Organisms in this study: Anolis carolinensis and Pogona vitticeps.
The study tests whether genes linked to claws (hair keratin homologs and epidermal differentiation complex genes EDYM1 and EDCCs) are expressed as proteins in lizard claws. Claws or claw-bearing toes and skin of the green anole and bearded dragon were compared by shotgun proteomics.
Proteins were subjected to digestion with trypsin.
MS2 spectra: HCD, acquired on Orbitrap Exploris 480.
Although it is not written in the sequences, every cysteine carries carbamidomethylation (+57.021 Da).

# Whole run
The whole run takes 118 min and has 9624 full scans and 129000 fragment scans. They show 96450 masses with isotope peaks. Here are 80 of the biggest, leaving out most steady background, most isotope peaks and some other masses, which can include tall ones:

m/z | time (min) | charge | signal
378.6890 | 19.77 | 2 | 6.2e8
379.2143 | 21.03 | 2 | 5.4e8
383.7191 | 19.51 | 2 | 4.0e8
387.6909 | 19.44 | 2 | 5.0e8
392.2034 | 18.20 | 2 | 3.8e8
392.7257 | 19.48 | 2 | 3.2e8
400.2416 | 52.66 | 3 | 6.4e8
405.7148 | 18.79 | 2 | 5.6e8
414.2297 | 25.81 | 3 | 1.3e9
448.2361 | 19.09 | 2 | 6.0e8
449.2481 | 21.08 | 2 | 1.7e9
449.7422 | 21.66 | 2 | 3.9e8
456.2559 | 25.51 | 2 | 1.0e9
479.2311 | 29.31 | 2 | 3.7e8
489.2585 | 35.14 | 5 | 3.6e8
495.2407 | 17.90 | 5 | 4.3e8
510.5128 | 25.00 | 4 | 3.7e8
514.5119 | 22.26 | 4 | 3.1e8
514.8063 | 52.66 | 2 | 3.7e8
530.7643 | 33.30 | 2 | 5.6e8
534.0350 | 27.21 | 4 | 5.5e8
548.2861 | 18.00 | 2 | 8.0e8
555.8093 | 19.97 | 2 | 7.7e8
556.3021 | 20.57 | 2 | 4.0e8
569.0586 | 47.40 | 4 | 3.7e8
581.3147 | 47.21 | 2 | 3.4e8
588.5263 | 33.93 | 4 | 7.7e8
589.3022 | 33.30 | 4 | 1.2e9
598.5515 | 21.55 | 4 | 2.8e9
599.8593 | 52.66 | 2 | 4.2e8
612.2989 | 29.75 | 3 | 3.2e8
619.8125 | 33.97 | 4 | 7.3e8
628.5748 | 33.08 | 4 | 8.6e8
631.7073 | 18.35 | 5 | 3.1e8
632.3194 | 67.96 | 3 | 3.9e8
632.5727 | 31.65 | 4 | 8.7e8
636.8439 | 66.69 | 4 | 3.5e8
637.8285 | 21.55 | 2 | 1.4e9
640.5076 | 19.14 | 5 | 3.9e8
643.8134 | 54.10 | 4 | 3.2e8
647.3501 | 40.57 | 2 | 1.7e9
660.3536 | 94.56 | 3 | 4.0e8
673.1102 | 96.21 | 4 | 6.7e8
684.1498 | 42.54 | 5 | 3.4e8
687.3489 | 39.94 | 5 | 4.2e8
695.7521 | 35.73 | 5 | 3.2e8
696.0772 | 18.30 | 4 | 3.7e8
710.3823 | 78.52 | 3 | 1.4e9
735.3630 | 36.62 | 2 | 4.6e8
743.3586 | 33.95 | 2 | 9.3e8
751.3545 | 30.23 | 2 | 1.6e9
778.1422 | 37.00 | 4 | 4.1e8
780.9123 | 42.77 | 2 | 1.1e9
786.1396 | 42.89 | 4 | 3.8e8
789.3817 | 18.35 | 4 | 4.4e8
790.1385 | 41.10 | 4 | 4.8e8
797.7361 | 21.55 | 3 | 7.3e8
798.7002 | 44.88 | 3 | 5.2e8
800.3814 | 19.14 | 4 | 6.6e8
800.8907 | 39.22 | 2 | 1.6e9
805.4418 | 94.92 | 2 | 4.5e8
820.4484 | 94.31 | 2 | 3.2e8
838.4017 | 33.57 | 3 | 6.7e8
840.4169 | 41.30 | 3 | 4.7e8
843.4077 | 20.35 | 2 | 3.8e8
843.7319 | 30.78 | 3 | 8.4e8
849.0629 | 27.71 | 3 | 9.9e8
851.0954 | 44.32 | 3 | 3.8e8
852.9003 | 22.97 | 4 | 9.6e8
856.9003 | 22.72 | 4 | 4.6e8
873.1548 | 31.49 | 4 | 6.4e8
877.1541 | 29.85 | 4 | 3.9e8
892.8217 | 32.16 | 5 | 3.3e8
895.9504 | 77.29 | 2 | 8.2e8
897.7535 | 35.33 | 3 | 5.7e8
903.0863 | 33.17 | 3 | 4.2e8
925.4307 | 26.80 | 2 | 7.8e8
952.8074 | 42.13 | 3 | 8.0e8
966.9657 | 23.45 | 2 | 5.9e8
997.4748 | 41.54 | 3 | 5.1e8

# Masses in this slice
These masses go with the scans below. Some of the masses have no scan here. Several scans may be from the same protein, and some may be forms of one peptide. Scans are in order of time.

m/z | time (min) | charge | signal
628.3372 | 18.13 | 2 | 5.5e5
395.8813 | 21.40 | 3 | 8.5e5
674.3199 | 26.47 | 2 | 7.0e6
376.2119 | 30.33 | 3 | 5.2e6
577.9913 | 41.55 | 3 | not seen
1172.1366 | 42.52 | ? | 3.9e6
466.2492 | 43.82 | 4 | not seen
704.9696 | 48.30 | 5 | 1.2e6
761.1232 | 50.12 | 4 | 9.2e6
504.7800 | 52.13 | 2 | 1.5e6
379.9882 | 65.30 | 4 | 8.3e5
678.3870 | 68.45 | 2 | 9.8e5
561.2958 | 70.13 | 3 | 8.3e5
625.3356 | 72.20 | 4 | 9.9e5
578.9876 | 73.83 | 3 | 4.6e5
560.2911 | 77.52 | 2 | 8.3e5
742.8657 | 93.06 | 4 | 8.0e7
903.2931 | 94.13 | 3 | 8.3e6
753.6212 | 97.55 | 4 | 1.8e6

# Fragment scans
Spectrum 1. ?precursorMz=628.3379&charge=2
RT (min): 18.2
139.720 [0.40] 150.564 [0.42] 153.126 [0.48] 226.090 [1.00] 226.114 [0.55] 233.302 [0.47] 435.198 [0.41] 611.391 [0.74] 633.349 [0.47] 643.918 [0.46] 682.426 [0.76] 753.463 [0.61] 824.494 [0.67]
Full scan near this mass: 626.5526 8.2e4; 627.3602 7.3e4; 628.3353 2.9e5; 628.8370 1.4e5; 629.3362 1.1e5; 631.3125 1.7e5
Interpreted peaks: y6 = 611.39, y7 = 682.43, y8 = 753.46, y9 = 824.49
Assignment: TENSAAAPAAKPK
Probability: 0.90
Protein: Histone H1.0 (H1-0, A0A6J0T411)

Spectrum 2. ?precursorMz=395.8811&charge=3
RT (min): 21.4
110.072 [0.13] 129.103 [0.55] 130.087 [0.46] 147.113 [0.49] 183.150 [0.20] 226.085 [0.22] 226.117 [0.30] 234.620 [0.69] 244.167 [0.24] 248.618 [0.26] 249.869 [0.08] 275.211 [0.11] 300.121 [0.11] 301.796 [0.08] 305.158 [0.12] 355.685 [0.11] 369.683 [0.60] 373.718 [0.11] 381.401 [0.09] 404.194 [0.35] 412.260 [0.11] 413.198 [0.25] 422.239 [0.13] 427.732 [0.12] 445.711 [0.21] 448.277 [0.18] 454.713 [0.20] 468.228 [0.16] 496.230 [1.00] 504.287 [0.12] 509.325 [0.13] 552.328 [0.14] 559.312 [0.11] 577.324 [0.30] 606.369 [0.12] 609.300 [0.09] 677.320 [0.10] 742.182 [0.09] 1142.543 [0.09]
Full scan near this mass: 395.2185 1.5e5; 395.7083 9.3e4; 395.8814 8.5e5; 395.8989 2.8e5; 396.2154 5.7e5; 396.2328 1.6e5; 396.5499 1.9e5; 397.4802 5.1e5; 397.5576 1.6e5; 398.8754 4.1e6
Interpreted peaks: imm H = 110.07, y1-H2O = 129.10, y1-NH3 = 130.09, y1 = 147.11, b4++ = 248.62, b5++ = 305.16, b6++ = 369.68, b7-H2O++ = 404.19, b7++ = 413.20, y4 = 448.28, b8-H2O++ = 454.71, b4 = 496.23, y5-H2O = 559.31, y5 = 577.32, b5 = 609.30
Assignment: DRSHIESTLK
Probability: 0.99
Protein: Sarcalumenin isoform X2 (SRL, A0ABM5F116)

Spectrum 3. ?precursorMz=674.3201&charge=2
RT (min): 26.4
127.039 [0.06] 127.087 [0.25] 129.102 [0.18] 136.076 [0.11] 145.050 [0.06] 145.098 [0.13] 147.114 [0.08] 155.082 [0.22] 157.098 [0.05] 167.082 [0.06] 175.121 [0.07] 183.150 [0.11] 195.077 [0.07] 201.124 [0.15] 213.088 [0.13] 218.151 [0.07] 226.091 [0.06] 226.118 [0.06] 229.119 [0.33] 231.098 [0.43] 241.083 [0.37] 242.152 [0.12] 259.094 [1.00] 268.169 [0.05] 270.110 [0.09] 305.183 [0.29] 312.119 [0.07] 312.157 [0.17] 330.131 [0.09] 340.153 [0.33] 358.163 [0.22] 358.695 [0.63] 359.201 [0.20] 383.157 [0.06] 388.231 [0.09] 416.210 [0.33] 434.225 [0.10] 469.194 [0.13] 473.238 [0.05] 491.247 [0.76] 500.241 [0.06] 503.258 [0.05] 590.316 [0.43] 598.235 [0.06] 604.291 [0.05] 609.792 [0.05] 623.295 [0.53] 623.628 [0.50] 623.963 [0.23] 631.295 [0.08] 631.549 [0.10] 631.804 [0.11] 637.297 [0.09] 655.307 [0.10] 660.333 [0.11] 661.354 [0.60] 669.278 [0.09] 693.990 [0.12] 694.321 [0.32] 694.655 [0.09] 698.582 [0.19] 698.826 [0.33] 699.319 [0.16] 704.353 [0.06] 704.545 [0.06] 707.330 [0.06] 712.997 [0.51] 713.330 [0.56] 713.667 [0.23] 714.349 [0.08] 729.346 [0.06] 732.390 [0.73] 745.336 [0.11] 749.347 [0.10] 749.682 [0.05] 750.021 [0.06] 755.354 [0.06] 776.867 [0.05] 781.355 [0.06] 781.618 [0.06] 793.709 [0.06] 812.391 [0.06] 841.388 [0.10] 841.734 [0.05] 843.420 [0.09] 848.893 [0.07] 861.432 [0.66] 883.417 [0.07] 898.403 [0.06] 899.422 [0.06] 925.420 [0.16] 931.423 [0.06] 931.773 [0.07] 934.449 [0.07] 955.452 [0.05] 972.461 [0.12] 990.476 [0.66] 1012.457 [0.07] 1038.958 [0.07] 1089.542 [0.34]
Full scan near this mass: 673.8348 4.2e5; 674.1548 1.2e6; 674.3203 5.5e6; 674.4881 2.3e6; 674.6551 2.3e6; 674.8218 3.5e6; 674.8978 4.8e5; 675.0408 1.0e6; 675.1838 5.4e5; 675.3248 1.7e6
Interpreted peaks: y1-H2O = 129.10, y1 = 147.11, internal VG = 157.10, y2-NH3 = 201.12, y2 = 218.15, internal EV = 229.12, a2 = 231.10, b2-H2O = 241.08, internal AAV = 242.15, b2 = 259.09, y3 = 305.18, internal EEA-H2O = 312.12, internal EEA = 330.13, b3-H2O = 340.15, b3 = 358.16, y4-H2O = 416.21, y4 = 434.23, b4-H2O = 469.19, y5-H2O = 473.24, y5 = 491.25, y6 = 590.32, b5-H2O = 598.24, y12++ = 609.79, y7 = 661.35, b6-H2O = 669.28, y8 = 732.39, y9-H2O = 843.42, y9 = 861.43, y10-H2O = 972.46, y10 = 990.48, y11 = 1089.54
Assignment: EEVEEAAVGESAK
Probability: 0.99
Protein: Sarcalumenin isoform X2 (SRL, A0ABM5F116)

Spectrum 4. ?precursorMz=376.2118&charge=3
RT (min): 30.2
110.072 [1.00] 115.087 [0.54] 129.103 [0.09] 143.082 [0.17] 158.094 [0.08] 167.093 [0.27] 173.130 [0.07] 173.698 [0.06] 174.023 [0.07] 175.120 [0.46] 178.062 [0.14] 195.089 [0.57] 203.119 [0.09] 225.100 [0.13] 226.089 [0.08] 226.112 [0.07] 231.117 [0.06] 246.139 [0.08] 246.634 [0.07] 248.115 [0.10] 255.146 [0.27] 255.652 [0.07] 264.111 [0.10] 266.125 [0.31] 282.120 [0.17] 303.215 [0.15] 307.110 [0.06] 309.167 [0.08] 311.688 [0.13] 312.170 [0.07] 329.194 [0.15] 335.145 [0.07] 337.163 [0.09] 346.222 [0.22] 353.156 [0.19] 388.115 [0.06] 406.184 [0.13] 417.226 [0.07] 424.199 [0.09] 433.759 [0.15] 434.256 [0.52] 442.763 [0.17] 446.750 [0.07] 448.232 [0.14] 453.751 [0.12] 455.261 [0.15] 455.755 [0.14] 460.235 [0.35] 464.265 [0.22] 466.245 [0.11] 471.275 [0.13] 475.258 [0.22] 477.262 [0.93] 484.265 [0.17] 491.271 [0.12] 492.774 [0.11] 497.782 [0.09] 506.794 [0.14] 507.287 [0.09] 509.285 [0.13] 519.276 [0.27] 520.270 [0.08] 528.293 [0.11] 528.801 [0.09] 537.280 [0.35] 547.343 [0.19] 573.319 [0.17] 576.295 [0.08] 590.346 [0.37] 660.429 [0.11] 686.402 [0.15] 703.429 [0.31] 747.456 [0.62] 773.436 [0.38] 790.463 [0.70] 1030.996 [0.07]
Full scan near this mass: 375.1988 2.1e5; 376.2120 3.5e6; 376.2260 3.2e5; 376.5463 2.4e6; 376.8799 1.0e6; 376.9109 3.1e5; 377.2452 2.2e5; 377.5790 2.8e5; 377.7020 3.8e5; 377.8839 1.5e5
Interpreted peaks: imm H = 110.07, a2 = 115.09, b2 = 143.08, y1-NH3 = 158.09, internal GH-CO = 167.09, y1 = 175.12, internal GH = 195.09, internal HS = 225.10, internal GHS-H2O = 264.11, internal AGH = 266.13, internal GHS = 282.12, a4 = 309.17, y2-NH3 = 329.19, b4 = 337.16, y2 = 346.22, internal AGHS = 353.16, b5-H2O = 406.18, b5 = 424.20, y7-H2O++ = 455.26, y7-NH3++ = 455.76, y3-NH3 = 460.24, y7++ = 464.27, y3 = 477.26, y8-NH3++ = 484.27, y8++ = 492.77, a6 = 509.29, b6-H2O = 519.28, y9++ = 528.29, b6 = 537.28, y4-NH3 = 573.32, y4 = 590.35, y5-NH3 = 686.40, y5 = 703.43, y6-NH3 = 773.44, y6 = 790.46
Assignment: AAGHSLIMK[+43.0058]R
Probability: 0.90
Protein: Sperm acrosome membrane-associated protein 4-like isoform X1 (LOC110090958, A0ABM5FIF8)

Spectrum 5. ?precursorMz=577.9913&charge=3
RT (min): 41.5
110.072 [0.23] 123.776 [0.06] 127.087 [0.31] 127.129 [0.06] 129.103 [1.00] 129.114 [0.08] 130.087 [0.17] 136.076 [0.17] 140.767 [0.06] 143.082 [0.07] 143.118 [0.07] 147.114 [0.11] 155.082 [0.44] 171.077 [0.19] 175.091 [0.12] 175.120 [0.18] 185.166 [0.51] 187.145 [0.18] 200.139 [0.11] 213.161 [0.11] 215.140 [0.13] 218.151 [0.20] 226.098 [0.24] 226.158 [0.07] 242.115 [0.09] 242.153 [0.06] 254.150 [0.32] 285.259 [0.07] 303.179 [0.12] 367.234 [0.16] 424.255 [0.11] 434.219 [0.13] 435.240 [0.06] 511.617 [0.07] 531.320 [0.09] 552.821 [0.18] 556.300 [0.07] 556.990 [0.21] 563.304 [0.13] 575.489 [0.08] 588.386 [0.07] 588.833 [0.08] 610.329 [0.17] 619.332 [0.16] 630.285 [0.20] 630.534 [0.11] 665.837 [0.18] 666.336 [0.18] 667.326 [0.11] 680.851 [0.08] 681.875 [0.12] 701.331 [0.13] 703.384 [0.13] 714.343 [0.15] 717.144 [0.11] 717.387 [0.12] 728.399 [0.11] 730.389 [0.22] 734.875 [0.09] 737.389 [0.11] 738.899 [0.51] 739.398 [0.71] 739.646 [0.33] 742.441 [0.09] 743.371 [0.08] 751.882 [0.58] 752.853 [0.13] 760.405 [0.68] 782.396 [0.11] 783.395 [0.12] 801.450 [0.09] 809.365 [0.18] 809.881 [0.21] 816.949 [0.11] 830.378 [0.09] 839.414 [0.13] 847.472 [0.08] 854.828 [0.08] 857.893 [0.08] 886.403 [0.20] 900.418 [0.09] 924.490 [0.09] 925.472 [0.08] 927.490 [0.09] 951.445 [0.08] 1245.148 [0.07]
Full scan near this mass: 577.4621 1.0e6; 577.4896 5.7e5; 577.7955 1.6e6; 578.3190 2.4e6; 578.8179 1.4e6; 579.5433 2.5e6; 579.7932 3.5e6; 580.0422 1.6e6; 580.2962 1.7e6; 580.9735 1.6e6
Interpreted peaks: imm R = 129.11, imm Y = 136.08, y1 = 175.12, a2 = 185.17, b2 = 213.16, y3 = 435.24, y8++ = 552.82, y9++ = 610.33, y11++ = 703.38, y12++ = 760.41, y13++ = 816.95
Assignment: VINSVDIK[+43.0058]QTRPYR
Probability: 0.70
Protein: WD repeat-containing protein 1 isoform X1 (WDR1, A0A6J0VHY6), if the peptide is right

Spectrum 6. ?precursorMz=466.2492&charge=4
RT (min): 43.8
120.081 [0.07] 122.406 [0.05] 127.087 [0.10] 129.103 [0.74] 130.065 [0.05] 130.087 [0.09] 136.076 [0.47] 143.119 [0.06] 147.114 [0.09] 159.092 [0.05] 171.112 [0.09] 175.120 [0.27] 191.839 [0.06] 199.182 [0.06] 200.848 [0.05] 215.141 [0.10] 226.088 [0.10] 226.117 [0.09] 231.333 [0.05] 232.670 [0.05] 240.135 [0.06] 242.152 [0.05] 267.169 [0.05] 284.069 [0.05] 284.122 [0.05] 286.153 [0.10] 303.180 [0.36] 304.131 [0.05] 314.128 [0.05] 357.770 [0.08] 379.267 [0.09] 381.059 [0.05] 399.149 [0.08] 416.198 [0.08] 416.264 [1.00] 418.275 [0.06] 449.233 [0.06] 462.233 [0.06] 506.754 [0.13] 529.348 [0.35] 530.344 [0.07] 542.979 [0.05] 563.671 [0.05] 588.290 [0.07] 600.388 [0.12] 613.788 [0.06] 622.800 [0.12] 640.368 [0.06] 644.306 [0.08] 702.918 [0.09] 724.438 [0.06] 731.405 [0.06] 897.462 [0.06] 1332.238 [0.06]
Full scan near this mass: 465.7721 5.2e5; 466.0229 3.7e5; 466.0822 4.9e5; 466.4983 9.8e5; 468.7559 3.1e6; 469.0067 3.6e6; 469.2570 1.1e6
Interpreted peaks: imm Y = 136.08, y1 = 175.12, internal LQ = 242.15, y2-NH3 = 286.15, y2 = 303.18, y3 = 416.26, b9++ = 506.75, y4 = 529.35, b10++ = 588.29, y5 = 600.39, b11-H2O++ = 622.80
Assignment: LKEDKPADDYSAILQR
Probability: 0.98
Protein: Sarcalumenin isoform X2 (SRL, A0ABM5F116)

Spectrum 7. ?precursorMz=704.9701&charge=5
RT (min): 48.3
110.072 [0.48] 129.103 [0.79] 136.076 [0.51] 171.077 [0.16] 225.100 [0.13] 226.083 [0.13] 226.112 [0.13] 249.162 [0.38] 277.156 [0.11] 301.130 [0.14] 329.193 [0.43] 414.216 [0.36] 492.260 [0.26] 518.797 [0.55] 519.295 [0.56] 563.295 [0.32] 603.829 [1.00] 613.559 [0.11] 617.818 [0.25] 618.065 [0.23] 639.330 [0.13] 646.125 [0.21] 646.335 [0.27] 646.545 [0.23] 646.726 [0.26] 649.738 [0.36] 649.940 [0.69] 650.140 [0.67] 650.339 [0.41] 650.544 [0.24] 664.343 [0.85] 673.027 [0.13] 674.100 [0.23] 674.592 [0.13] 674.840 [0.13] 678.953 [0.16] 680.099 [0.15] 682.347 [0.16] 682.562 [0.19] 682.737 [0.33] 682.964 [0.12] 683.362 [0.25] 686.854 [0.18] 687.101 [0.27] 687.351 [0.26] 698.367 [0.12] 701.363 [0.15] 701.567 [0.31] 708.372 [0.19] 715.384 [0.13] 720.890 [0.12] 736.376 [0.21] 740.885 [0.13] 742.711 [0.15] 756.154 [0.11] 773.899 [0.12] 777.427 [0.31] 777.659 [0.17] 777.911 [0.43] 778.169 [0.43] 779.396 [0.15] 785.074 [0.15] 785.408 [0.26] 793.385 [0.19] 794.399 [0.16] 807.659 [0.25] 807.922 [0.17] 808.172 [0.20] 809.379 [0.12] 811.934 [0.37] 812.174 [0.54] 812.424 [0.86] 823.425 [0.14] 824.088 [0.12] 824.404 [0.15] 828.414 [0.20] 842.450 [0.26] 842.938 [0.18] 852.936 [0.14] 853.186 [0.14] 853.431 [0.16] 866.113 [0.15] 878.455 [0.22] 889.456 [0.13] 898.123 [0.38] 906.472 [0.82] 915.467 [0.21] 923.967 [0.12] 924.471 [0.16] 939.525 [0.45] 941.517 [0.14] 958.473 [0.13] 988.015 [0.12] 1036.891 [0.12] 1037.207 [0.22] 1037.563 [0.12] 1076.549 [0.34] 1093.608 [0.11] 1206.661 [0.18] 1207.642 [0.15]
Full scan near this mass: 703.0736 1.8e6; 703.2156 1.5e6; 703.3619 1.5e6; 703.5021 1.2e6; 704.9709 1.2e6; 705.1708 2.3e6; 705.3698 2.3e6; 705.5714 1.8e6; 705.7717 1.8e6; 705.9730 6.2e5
Interpreted peaks: imm H = 110.07, imm Y = 136.08, a2 = 249.16, b2 = 277.16, y3 = 329.19, b3 = 414.22, y4 = 492.26, y5 = 563.30, y6-H2O = 646.34, y27^5 = 649.74, y27^5 isotope = 649.94, y27^5 2nd isotope = 650.14, y27^5 3rd isotope = 650.34, y6 = 664.34, y28^5 = 682.35, b6 = 701.36, prec-NH3^5 = 701.57, y12++ = 720.89, b13++ = 773.90, y7 = 777.43, y13++ = 785.41, y22+++ = 898.12, y8 = 906.47, b22+++ = 915.47, y15++ = 923.97, y15++ isotope = 924.47, y16++ = 988.02
Assignment: IYHSSIKPLEQSYKYNELRQHEITAYPGR
Probability: 0.99
Protein: Sarcalumenin isoform X2 (SRL, A0ABM5F116)

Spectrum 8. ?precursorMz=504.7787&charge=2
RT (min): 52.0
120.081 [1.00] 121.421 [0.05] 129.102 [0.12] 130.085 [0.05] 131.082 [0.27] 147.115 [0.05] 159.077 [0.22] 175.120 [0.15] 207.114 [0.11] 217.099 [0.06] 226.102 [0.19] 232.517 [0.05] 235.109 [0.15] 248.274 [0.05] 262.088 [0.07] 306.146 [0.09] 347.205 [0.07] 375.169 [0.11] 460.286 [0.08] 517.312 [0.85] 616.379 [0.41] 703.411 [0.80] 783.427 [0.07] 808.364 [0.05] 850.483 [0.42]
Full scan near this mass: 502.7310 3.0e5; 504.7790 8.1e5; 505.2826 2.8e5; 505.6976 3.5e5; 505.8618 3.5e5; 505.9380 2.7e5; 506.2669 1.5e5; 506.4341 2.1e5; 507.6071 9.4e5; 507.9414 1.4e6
Interpreted peaks: imm F = 120.08, a2 = 131.08, b2 = 159.08, y1 = 175.12, internal FS-CO = 207.11, internal FS-H2O = 217.10, internal FS = 235.11, b3 = 306.15, y3 = 347.21, b4-H2O = 375.17, y4 = 460.29, y5 = 517.31, y6 = 616.38, y7 = 703.41, y8 = 850.48
Assignment: SAFSVGLTAR
Probability: 0.99
Protein: Adiponectin (LOC110088937, A0A6J0V6V9)

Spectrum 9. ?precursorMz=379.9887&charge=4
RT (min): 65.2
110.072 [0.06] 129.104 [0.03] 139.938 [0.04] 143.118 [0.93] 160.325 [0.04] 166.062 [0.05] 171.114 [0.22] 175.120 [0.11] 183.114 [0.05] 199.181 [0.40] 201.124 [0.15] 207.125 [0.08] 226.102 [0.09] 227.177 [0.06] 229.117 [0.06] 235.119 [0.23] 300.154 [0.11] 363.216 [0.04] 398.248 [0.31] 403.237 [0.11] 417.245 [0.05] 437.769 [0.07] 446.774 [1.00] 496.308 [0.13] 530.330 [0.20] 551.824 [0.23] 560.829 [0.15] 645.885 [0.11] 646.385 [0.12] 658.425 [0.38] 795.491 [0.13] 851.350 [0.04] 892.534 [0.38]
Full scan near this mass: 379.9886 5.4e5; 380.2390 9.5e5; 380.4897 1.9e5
Interpreted peaks: imm H = 110.07, internal IG-CO = 143.12, internal IG = 171.11, y1 = 175.12, a2 = 199.18, internal PH-CO = 207.13, b2 = 227.18, internal PH = 235.12, internal GIE = 300.15, internal PHK = 363.22, y6++ = 398.25, y3 = 417.25, y7-H2O++ = 437.77, y7++ = 446.77, y8++ = 496.31, y4 = 530.33, y9-H2O++ = 551.82, y9++ = 560.83, y11++ = 645.89, y11++ isotope = 646.39, y5 = 658.43, y6 = 795.49, y7 = 892.53
Assignment: LIGIEVPHKLLER
Probability: 0.99
Protein: Sarcalumenin isoform X2 (SRL, A0ABM5F116)

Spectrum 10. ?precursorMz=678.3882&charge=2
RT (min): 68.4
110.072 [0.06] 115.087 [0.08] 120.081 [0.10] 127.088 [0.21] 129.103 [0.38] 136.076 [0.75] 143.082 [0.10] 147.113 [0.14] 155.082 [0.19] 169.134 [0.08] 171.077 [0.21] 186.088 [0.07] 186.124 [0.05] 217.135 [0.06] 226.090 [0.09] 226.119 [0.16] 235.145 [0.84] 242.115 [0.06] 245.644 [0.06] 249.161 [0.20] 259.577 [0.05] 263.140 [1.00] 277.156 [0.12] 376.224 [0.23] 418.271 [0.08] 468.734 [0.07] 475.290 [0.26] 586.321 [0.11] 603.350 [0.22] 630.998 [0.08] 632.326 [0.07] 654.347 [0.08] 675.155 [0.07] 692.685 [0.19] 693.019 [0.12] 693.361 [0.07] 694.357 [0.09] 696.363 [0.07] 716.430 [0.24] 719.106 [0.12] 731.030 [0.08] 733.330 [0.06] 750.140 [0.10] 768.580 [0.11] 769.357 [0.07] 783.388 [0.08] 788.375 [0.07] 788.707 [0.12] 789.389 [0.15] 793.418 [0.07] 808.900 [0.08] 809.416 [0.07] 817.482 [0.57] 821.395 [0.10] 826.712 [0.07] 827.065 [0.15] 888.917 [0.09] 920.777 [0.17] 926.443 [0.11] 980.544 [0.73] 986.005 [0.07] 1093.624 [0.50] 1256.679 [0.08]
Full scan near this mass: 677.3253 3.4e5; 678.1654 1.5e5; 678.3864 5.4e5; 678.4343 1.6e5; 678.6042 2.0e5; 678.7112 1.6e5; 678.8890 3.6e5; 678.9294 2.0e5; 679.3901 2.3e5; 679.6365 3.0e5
Interpreted peaks: y1-H2O = 129.10, imm Y = 136.08, y1 = 147.11, internal QG = 186.09, a2 = 235.15, internal YL-CO = 249.16, b2 = 263.14, internal YL = 277.16, b3 = 376.22, y4 = 418.27, y5 = 475.29, y6-NH3 = 586.32, y6 = 603.35, y7 = 716.43, y8 = 817.48, y9 = 980.54, y10 = 1093.62, y11 = 1256.68
Assignment: VYLYTIQGASLK
Probability: 0.99
Protein: WD repeat-containing protein 1 isoform X1 (WDR1, A0A6J0VHY6)

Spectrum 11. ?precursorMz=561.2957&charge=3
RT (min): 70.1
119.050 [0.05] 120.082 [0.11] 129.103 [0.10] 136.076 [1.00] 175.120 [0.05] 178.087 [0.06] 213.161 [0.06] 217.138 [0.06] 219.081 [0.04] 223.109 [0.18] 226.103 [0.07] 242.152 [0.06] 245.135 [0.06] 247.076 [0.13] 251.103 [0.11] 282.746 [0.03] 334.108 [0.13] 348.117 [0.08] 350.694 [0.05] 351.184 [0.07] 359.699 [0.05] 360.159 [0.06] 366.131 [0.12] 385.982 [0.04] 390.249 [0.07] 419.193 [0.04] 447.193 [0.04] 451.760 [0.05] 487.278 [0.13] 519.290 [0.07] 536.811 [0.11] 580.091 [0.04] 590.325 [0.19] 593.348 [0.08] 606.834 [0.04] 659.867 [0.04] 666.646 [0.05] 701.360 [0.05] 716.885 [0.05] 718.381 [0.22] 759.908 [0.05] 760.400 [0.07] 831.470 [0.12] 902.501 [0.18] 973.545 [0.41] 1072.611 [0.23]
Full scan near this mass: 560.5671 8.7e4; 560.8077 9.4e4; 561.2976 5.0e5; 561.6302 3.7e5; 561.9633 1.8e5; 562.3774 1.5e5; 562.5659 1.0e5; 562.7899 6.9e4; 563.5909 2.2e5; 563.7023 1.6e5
Interpreted peaks: imm Y = 136.08, y1 = 175.12, internal IV = 213.16, internal DM-CO = 219.08, a2 = 223.11, internal IQ = 242.15, internal DM = 247.08, b2 = 251.10, internal SDM = 334.11, b3-H2O = 348.12, y6-H2O++ = 350.69, y6-NH3++ = 351.18, y6++ = 359.70, internal DMI = 360.16, b3 = 366.13, y3 = 390.25, internal SDMI = 447.19, y8++ = 451.76, y9++ = 487.28, y4 = 519.29, y10++ = 536.81, y5 = 590.33, y11++ = 593.35, y6-NH3 = 701.36, y6 = 718.38, y14++ = 759.91, y7 = 831.47, y8 = 902.50, y9 = 973.55, y10 = 1072.61
Assignment: YSDMIVAAIQAEKSR
Probability: 0.99
Protein: Histone H1.0 (H1-0, A0A6J0T411)

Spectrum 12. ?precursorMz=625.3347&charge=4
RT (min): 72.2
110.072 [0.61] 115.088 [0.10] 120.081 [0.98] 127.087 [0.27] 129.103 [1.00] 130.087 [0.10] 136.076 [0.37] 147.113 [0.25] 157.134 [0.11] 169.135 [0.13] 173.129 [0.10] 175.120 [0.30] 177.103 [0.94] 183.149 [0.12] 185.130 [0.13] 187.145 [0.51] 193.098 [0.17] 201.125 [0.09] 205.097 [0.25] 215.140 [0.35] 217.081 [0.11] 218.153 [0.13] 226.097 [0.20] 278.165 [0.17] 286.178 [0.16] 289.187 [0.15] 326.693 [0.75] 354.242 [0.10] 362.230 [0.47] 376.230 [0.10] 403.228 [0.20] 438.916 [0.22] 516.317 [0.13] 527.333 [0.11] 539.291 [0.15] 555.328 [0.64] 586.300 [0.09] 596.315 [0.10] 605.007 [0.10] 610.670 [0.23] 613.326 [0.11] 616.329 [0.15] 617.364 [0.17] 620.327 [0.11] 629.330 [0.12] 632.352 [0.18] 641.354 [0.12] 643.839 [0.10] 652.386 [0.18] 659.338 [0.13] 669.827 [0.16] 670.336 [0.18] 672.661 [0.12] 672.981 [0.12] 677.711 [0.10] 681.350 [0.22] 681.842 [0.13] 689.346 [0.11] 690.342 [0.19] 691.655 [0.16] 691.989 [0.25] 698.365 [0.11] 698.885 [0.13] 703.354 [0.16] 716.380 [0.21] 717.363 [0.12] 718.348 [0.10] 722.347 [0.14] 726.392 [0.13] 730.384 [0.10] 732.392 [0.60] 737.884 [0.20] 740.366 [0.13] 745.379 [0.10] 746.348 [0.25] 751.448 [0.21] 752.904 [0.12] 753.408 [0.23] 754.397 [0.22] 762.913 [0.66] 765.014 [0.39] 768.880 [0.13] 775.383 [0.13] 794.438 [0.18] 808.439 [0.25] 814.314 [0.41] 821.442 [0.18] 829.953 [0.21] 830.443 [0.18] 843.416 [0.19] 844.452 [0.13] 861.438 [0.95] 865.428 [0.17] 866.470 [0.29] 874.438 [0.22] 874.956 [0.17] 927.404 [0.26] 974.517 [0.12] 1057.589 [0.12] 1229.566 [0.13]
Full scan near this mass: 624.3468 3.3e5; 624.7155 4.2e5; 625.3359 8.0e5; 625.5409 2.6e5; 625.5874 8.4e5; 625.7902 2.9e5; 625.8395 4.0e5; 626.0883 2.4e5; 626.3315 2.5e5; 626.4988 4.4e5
Interpreted peaks: y1-H2O = 129.10, y1-NH3 = 130.09, y1 = 147.11, y2-NH3 = 201.13, y2 = 218.15, b5++ = 278.17, y3 = 289.19, b6++ = 326.69, b7++ = 376.23, y4 = 403.23, y5 = 516.32, a5 = 527.33, b5 = 555.33, y17+++ = 616.33, y6 = 617.36, b12-H2O++ = 632.35, b12++ = 641.35, b6 = 652.39, y7 = 732.39, b7 = 751.45, b14-NH3++ = 754.40, b14++ = 762.91, y8-H2O = 843.42, y8 = 861.44, y16-H2O++ = 865.43, b8 = 866.47, y16++ = 874.44, b16-H2O++ = 874.96, y9 = 974.52
Assignment: LGRVEPVDSSKLNEIEDTLNAAK
Probability: 0.99
Protein: Laminin subunit gamma-1 (LAMC1, A0ABM5G9A8)

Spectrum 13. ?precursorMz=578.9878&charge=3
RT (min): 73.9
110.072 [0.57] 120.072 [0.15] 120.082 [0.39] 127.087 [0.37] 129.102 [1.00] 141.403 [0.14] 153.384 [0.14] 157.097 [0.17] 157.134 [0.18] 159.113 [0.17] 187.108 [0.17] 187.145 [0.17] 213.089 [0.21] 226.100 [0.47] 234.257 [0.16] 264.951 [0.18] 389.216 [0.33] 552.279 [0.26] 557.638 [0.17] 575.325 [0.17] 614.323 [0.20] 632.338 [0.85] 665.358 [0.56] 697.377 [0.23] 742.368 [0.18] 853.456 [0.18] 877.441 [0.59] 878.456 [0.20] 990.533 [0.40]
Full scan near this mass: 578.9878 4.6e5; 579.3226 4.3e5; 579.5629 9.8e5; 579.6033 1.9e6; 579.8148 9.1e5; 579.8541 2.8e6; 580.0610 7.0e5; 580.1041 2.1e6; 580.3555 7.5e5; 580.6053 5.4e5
Interpreted peaks: imm H = 110.07, y1-H2O = 129.10, internal VG = 157.10, a2 = 157.13, y2-NH3 = 187.11, internal PD = 213.09, y4 = 389.22, b5 = 552.28, y6 = 575.33, y7-H2O = 614.32, y7 = 632.34, b6 = 665.36, b8 = 877.44, b9 = 990.53
Assignment: AITHELPDLLGSVGQGK
Probability: 0.90
Protein: Sarcalumenin isoform X2 (SRL, A0ABM5F116)

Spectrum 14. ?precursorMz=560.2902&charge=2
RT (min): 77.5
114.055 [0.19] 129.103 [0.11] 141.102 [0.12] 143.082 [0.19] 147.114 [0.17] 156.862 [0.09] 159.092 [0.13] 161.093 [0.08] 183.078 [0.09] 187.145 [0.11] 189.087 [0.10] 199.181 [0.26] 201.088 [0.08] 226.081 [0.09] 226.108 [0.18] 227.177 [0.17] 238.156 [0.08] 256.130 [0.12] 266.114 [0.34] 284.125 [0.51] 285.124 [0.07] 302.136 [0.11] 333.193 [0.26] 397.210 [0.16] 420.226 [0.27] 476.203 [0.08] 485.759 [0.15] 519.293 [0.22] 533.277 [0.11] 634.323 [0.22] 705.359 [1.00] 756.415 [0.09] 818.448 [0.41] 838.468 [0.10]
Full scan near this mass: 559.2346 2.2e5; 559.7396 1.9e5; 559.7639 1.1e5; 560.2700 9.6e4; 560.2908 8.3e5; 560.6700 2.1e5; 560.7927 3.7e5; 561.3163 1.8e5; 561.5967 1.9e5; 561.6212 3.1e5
Interpreted peaks: b1 = 114.06, y1-H2O = 129.10, y1 = 147.11, imm W = 159.09, internal ST-CO = 161.09, b2-H2O = 183.08, internal ST = 189.09, b2 = 201.09, b3-H2O = 284.13, b3 = 302.14, y2 = 333.19, b4-H2O = 397.21, y3 = 420.23, y4 = 519.29, y5 = 634.32, y6 = 705.36, y7 = 818.45
Assignment: [+42.0106]-ASTLADVSWK
Probability: 0.99
Protein: Phosphorylase b kinase regulatory subunit (PHKB, A0ABM5EV97)

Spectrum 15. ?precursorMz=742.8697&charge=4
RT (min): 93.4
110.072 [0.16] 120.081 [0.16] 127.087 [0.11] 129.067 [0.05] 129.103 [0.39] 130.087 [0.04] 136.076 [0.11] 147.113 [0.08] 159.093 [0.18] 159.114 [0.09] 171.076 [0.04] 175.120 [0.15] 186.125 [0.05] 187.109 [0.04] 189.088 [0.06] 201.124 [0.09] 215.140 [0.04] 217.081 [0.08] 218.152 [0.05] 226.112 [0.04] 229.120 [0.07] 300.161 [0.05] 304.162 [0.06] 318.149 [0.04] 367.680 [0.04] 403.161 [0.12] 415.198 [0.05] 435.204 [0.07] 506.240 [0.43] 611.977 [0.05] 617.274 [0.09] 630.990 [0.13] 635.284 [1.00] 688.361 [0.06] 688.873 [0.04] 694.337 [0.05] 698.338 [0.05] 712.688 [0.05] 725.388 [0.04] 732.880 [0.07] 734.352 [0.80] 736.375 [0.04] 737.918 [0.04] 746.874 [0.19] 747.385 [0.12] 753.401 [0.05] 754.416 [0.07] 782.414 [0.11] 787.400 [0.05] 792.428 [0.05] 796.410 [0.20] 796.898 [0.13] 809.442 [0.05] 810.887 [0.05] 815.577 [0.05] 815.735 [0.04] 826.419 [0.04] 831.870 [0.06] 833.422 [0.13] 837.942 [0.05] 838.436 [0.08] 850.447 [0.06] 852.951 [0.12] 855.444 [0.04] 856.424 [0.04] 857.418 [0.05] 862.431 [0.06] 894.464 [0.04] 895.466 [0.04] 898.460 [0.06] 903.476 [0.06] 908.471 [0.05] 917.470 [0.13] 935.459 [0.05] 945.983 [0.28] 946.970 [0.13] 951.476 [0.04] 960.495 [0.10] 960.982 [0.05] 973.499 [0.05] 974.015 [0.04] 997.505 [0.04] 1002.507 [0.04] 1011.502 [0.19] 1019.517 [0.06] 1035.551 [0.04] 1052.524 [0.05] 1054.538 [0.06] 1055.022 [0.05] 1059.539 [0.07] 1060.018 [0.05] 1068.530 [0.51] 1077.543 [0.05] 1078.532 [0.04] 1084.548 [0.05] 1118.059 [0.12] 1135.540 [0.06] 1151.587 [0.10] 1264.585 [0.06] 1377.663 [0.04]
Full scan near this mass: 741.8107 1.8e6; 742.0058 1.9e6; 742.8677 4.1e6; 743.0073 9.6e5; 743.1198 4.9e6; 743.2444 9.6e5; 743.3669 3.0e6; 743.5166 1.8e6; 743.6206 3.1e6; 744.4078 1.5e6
Interpreted peaks: imm H = 110.07, imm F = 120.08, imm W = 159.09, y1 = 175.12, internal GK = 186.13, a2 = 189.09, internal LD-CO = 201.12, b2 = 217.08, internal LD = 229.12, y2 = 304.16, y5++ = 318.15, y6++ = 367.68, b3 = 403.16, internal DWL = 415.20, y3 = 435.20, y4 = 506.24, b16+++ = 611.98, y5-H2O = 617.27, b17+++ = 630.99, y5 = 635.28, b19+++ = 712.69, y6 = 734.35, b13++ = 746.87, b14-H2O++ = 787.40, b14++ = 796.41, y7 = 833.42, b15++ = 852.95, b16-H2O++ = 908.47, b16++ = 917.47, b17++ = 945.98, b18-H2O++ = 1002.51, b18++ = 1011.50, b9 = 1052.52, b19-NH3++ = 1060.02, b19++ = 1068.53, b20++ = 1118.06, y10 = 1135.54, b10 = 1151.59, y11 = 1264.59, y12 = 1377.66
Assignment: TDWLDGKHVVFGHVIEGMNVVEAMER
Probability: 0.99
Protein: Peptidyl-prolyl cis-trans isomerase (PPIA, A0A6J0UGD9)

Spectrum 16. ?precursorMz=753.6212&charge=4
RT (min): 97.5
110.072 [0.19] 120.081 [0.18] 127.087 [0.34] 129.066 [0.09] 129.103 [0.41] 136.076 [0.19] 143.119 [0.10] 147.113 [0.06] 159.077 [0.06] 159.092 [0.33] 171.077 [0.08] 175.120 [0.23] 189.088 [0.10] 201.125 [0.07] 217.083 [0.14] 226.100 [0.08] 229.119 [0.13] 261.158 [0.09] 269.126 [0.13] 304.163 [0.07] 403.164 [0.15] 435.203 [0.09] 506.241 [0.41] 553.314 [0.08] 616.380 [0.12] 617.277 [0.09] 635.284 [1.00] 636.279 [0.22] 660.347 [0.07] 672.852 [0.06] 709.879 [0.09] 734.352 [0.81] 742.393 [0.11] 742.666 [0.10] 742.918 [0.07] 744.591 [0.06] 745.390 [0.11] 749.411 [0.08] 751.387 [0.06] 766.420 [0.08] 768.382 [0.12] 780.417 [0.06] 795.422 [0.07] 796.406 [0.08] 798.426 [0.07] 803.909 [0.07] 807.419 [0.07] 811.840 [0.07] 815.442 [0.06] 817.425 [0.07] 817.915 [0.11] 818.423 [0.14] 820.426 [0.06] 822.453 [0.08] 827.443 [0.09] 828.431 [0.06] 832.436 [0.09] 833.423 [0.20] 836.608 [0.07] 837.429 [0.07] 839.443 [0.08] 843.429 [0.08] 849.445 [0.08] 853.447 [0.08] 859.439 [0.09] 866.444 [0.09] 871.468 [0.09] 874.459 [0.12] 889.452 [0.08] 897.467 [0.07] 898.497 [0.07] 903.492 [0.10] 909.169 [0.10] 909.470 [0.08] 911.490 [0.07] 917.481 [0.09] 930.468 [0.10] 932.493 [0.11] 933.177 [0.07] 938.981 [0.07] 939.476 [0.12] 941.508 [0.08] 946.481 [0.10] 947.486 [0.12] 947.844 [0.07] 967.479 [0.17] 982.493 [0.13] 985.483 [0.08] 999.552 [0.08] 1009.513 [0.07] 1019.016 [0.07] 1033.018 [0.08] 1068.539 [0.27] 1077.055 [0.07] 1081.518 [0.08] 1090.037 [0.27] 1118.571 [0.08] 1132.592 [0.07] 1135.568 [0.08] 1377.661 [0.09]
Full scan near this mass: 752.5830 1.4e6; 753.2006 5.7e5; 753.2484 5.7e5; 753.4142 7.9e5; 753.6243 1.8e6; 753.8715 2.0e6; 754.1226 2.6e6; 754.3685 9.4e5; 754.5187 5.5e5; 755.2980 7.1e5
Relative to scan 15, the neutral mass is about 43.01 Da heavier. Recurring here: that scan's y1, y2, y3, y4, y5, y6, y7 and y12. Shifted by that mass, divided by the ion's charge: that scan's b13++ to 768.38, b14++ to 817.92, b15++ to 874.46, b16++ to 938.98, b17++ to 967.48.
Interpreted peaks: imm H = 110.07, imm F = 120.08, imm W = 159.09, y1 = 175.12, a2 = 189.09, internal LD-CO = 201.13, b2 = 217.08, internal LD = 229.12, y2 = 304.16, b3 = 403.16, y3 = 435.20, y4 = 506.24, y5-H2O = 617.28, y5 = 635.28, y6 = 734.35, b13++ = 768.38, b14++ = 817.92, b14++ isotope = 818.42, y7 = 833.42, b15++ = 874.46, b16-NH3++ = 930.47, b16++ = 938.98, b16++ isotope = 939.48, y8 = 947.49, b17++ = 967.48, b18++ = 1033.02, y19-NH3++ = 1068.54, y19++ = 1077.06, b19-NH3++ = 1081.52, b19++ = 1090.04, y12 = 1377.66
Assignment: TDWLDGK[+43.0058]HVVFGHVIEGMNVVEAMER
Probability: 0.80
Protein: Peptidyl-prolyl cis-trans isomerase (PPIA, A0A6J0UGD9), if the peptide is right

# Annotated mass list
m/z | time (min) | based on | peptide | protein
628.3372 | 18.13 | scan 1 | TENSAAAPAAKPK | H1-0
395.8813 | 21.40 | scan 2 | DRSHIESTLK | SRL
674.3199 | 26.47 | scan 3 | EEVEEAAVGESAK | SRL
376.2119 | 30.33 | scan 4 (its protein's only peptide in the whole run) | AAGHSLIMK[+43.0058]R | Sperm acrosome membrane-associated protein 4-like isoform X1 (A0ABM5FIF8) (rests on one peptide)
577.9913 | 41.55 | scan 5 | VINSVDIK[+43.0058]QTRPYR (uncertain) | WDR1, if the peptide is right
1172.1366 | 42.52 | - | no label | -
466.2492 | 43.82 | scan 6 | LKEDKPADDYSAILQR | SRL
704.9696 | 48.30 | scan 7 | IYHSSIKPLEQSYKYNELRQHEITAYPGR | SRL
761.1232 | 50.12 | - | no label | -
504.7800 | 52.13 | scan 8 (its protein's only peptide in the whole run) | SAFSVGLTAR | Adiponectin (A0A6J0V6V9) (rests on one peptide)
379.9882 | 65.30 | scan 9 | LIGIEVPHKLLER | SRL
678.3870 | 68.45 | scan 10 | VYLYTIQGASLK | WDR1
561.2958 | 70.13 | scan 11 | YSDMIVAAIQAEKSR | H1-0
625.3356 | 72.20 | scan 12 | LGRVEPVDSSKLNEIEDTLNAAK | LAMC1
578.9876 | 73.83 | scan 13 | AITHELPDLLGSVGQGK | SRL
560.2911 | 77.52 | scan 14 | [+42.0106]-ASTLADVSWK | PHKB
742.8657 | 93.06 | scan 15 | TDWLDGKHVVFGHVIEGMNVVEAMER | PPIA
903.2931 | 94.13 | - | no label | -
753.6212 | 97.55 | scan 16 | TDWLDGK[+43.0058]HVVFGHVIEGMNVVEAMER (uncertain) | PPIA, if the peptide is right

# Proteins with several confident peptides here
- Scans 1 and 11: 2 peptides of Histone H1.0 (H1-0, A0A6J0T411). These scans cover residues 2-14 and 28-42 of its 192 residues.
- Scans 2, 3, 6, 7, 9 and 13: 6 peptides of Sarcalumenin isoform X2 (SRL, A0ABM5F116). These scans cover residues 515-527, 529-554, 558-586, 680-692 and 941-957 of its 980 residues.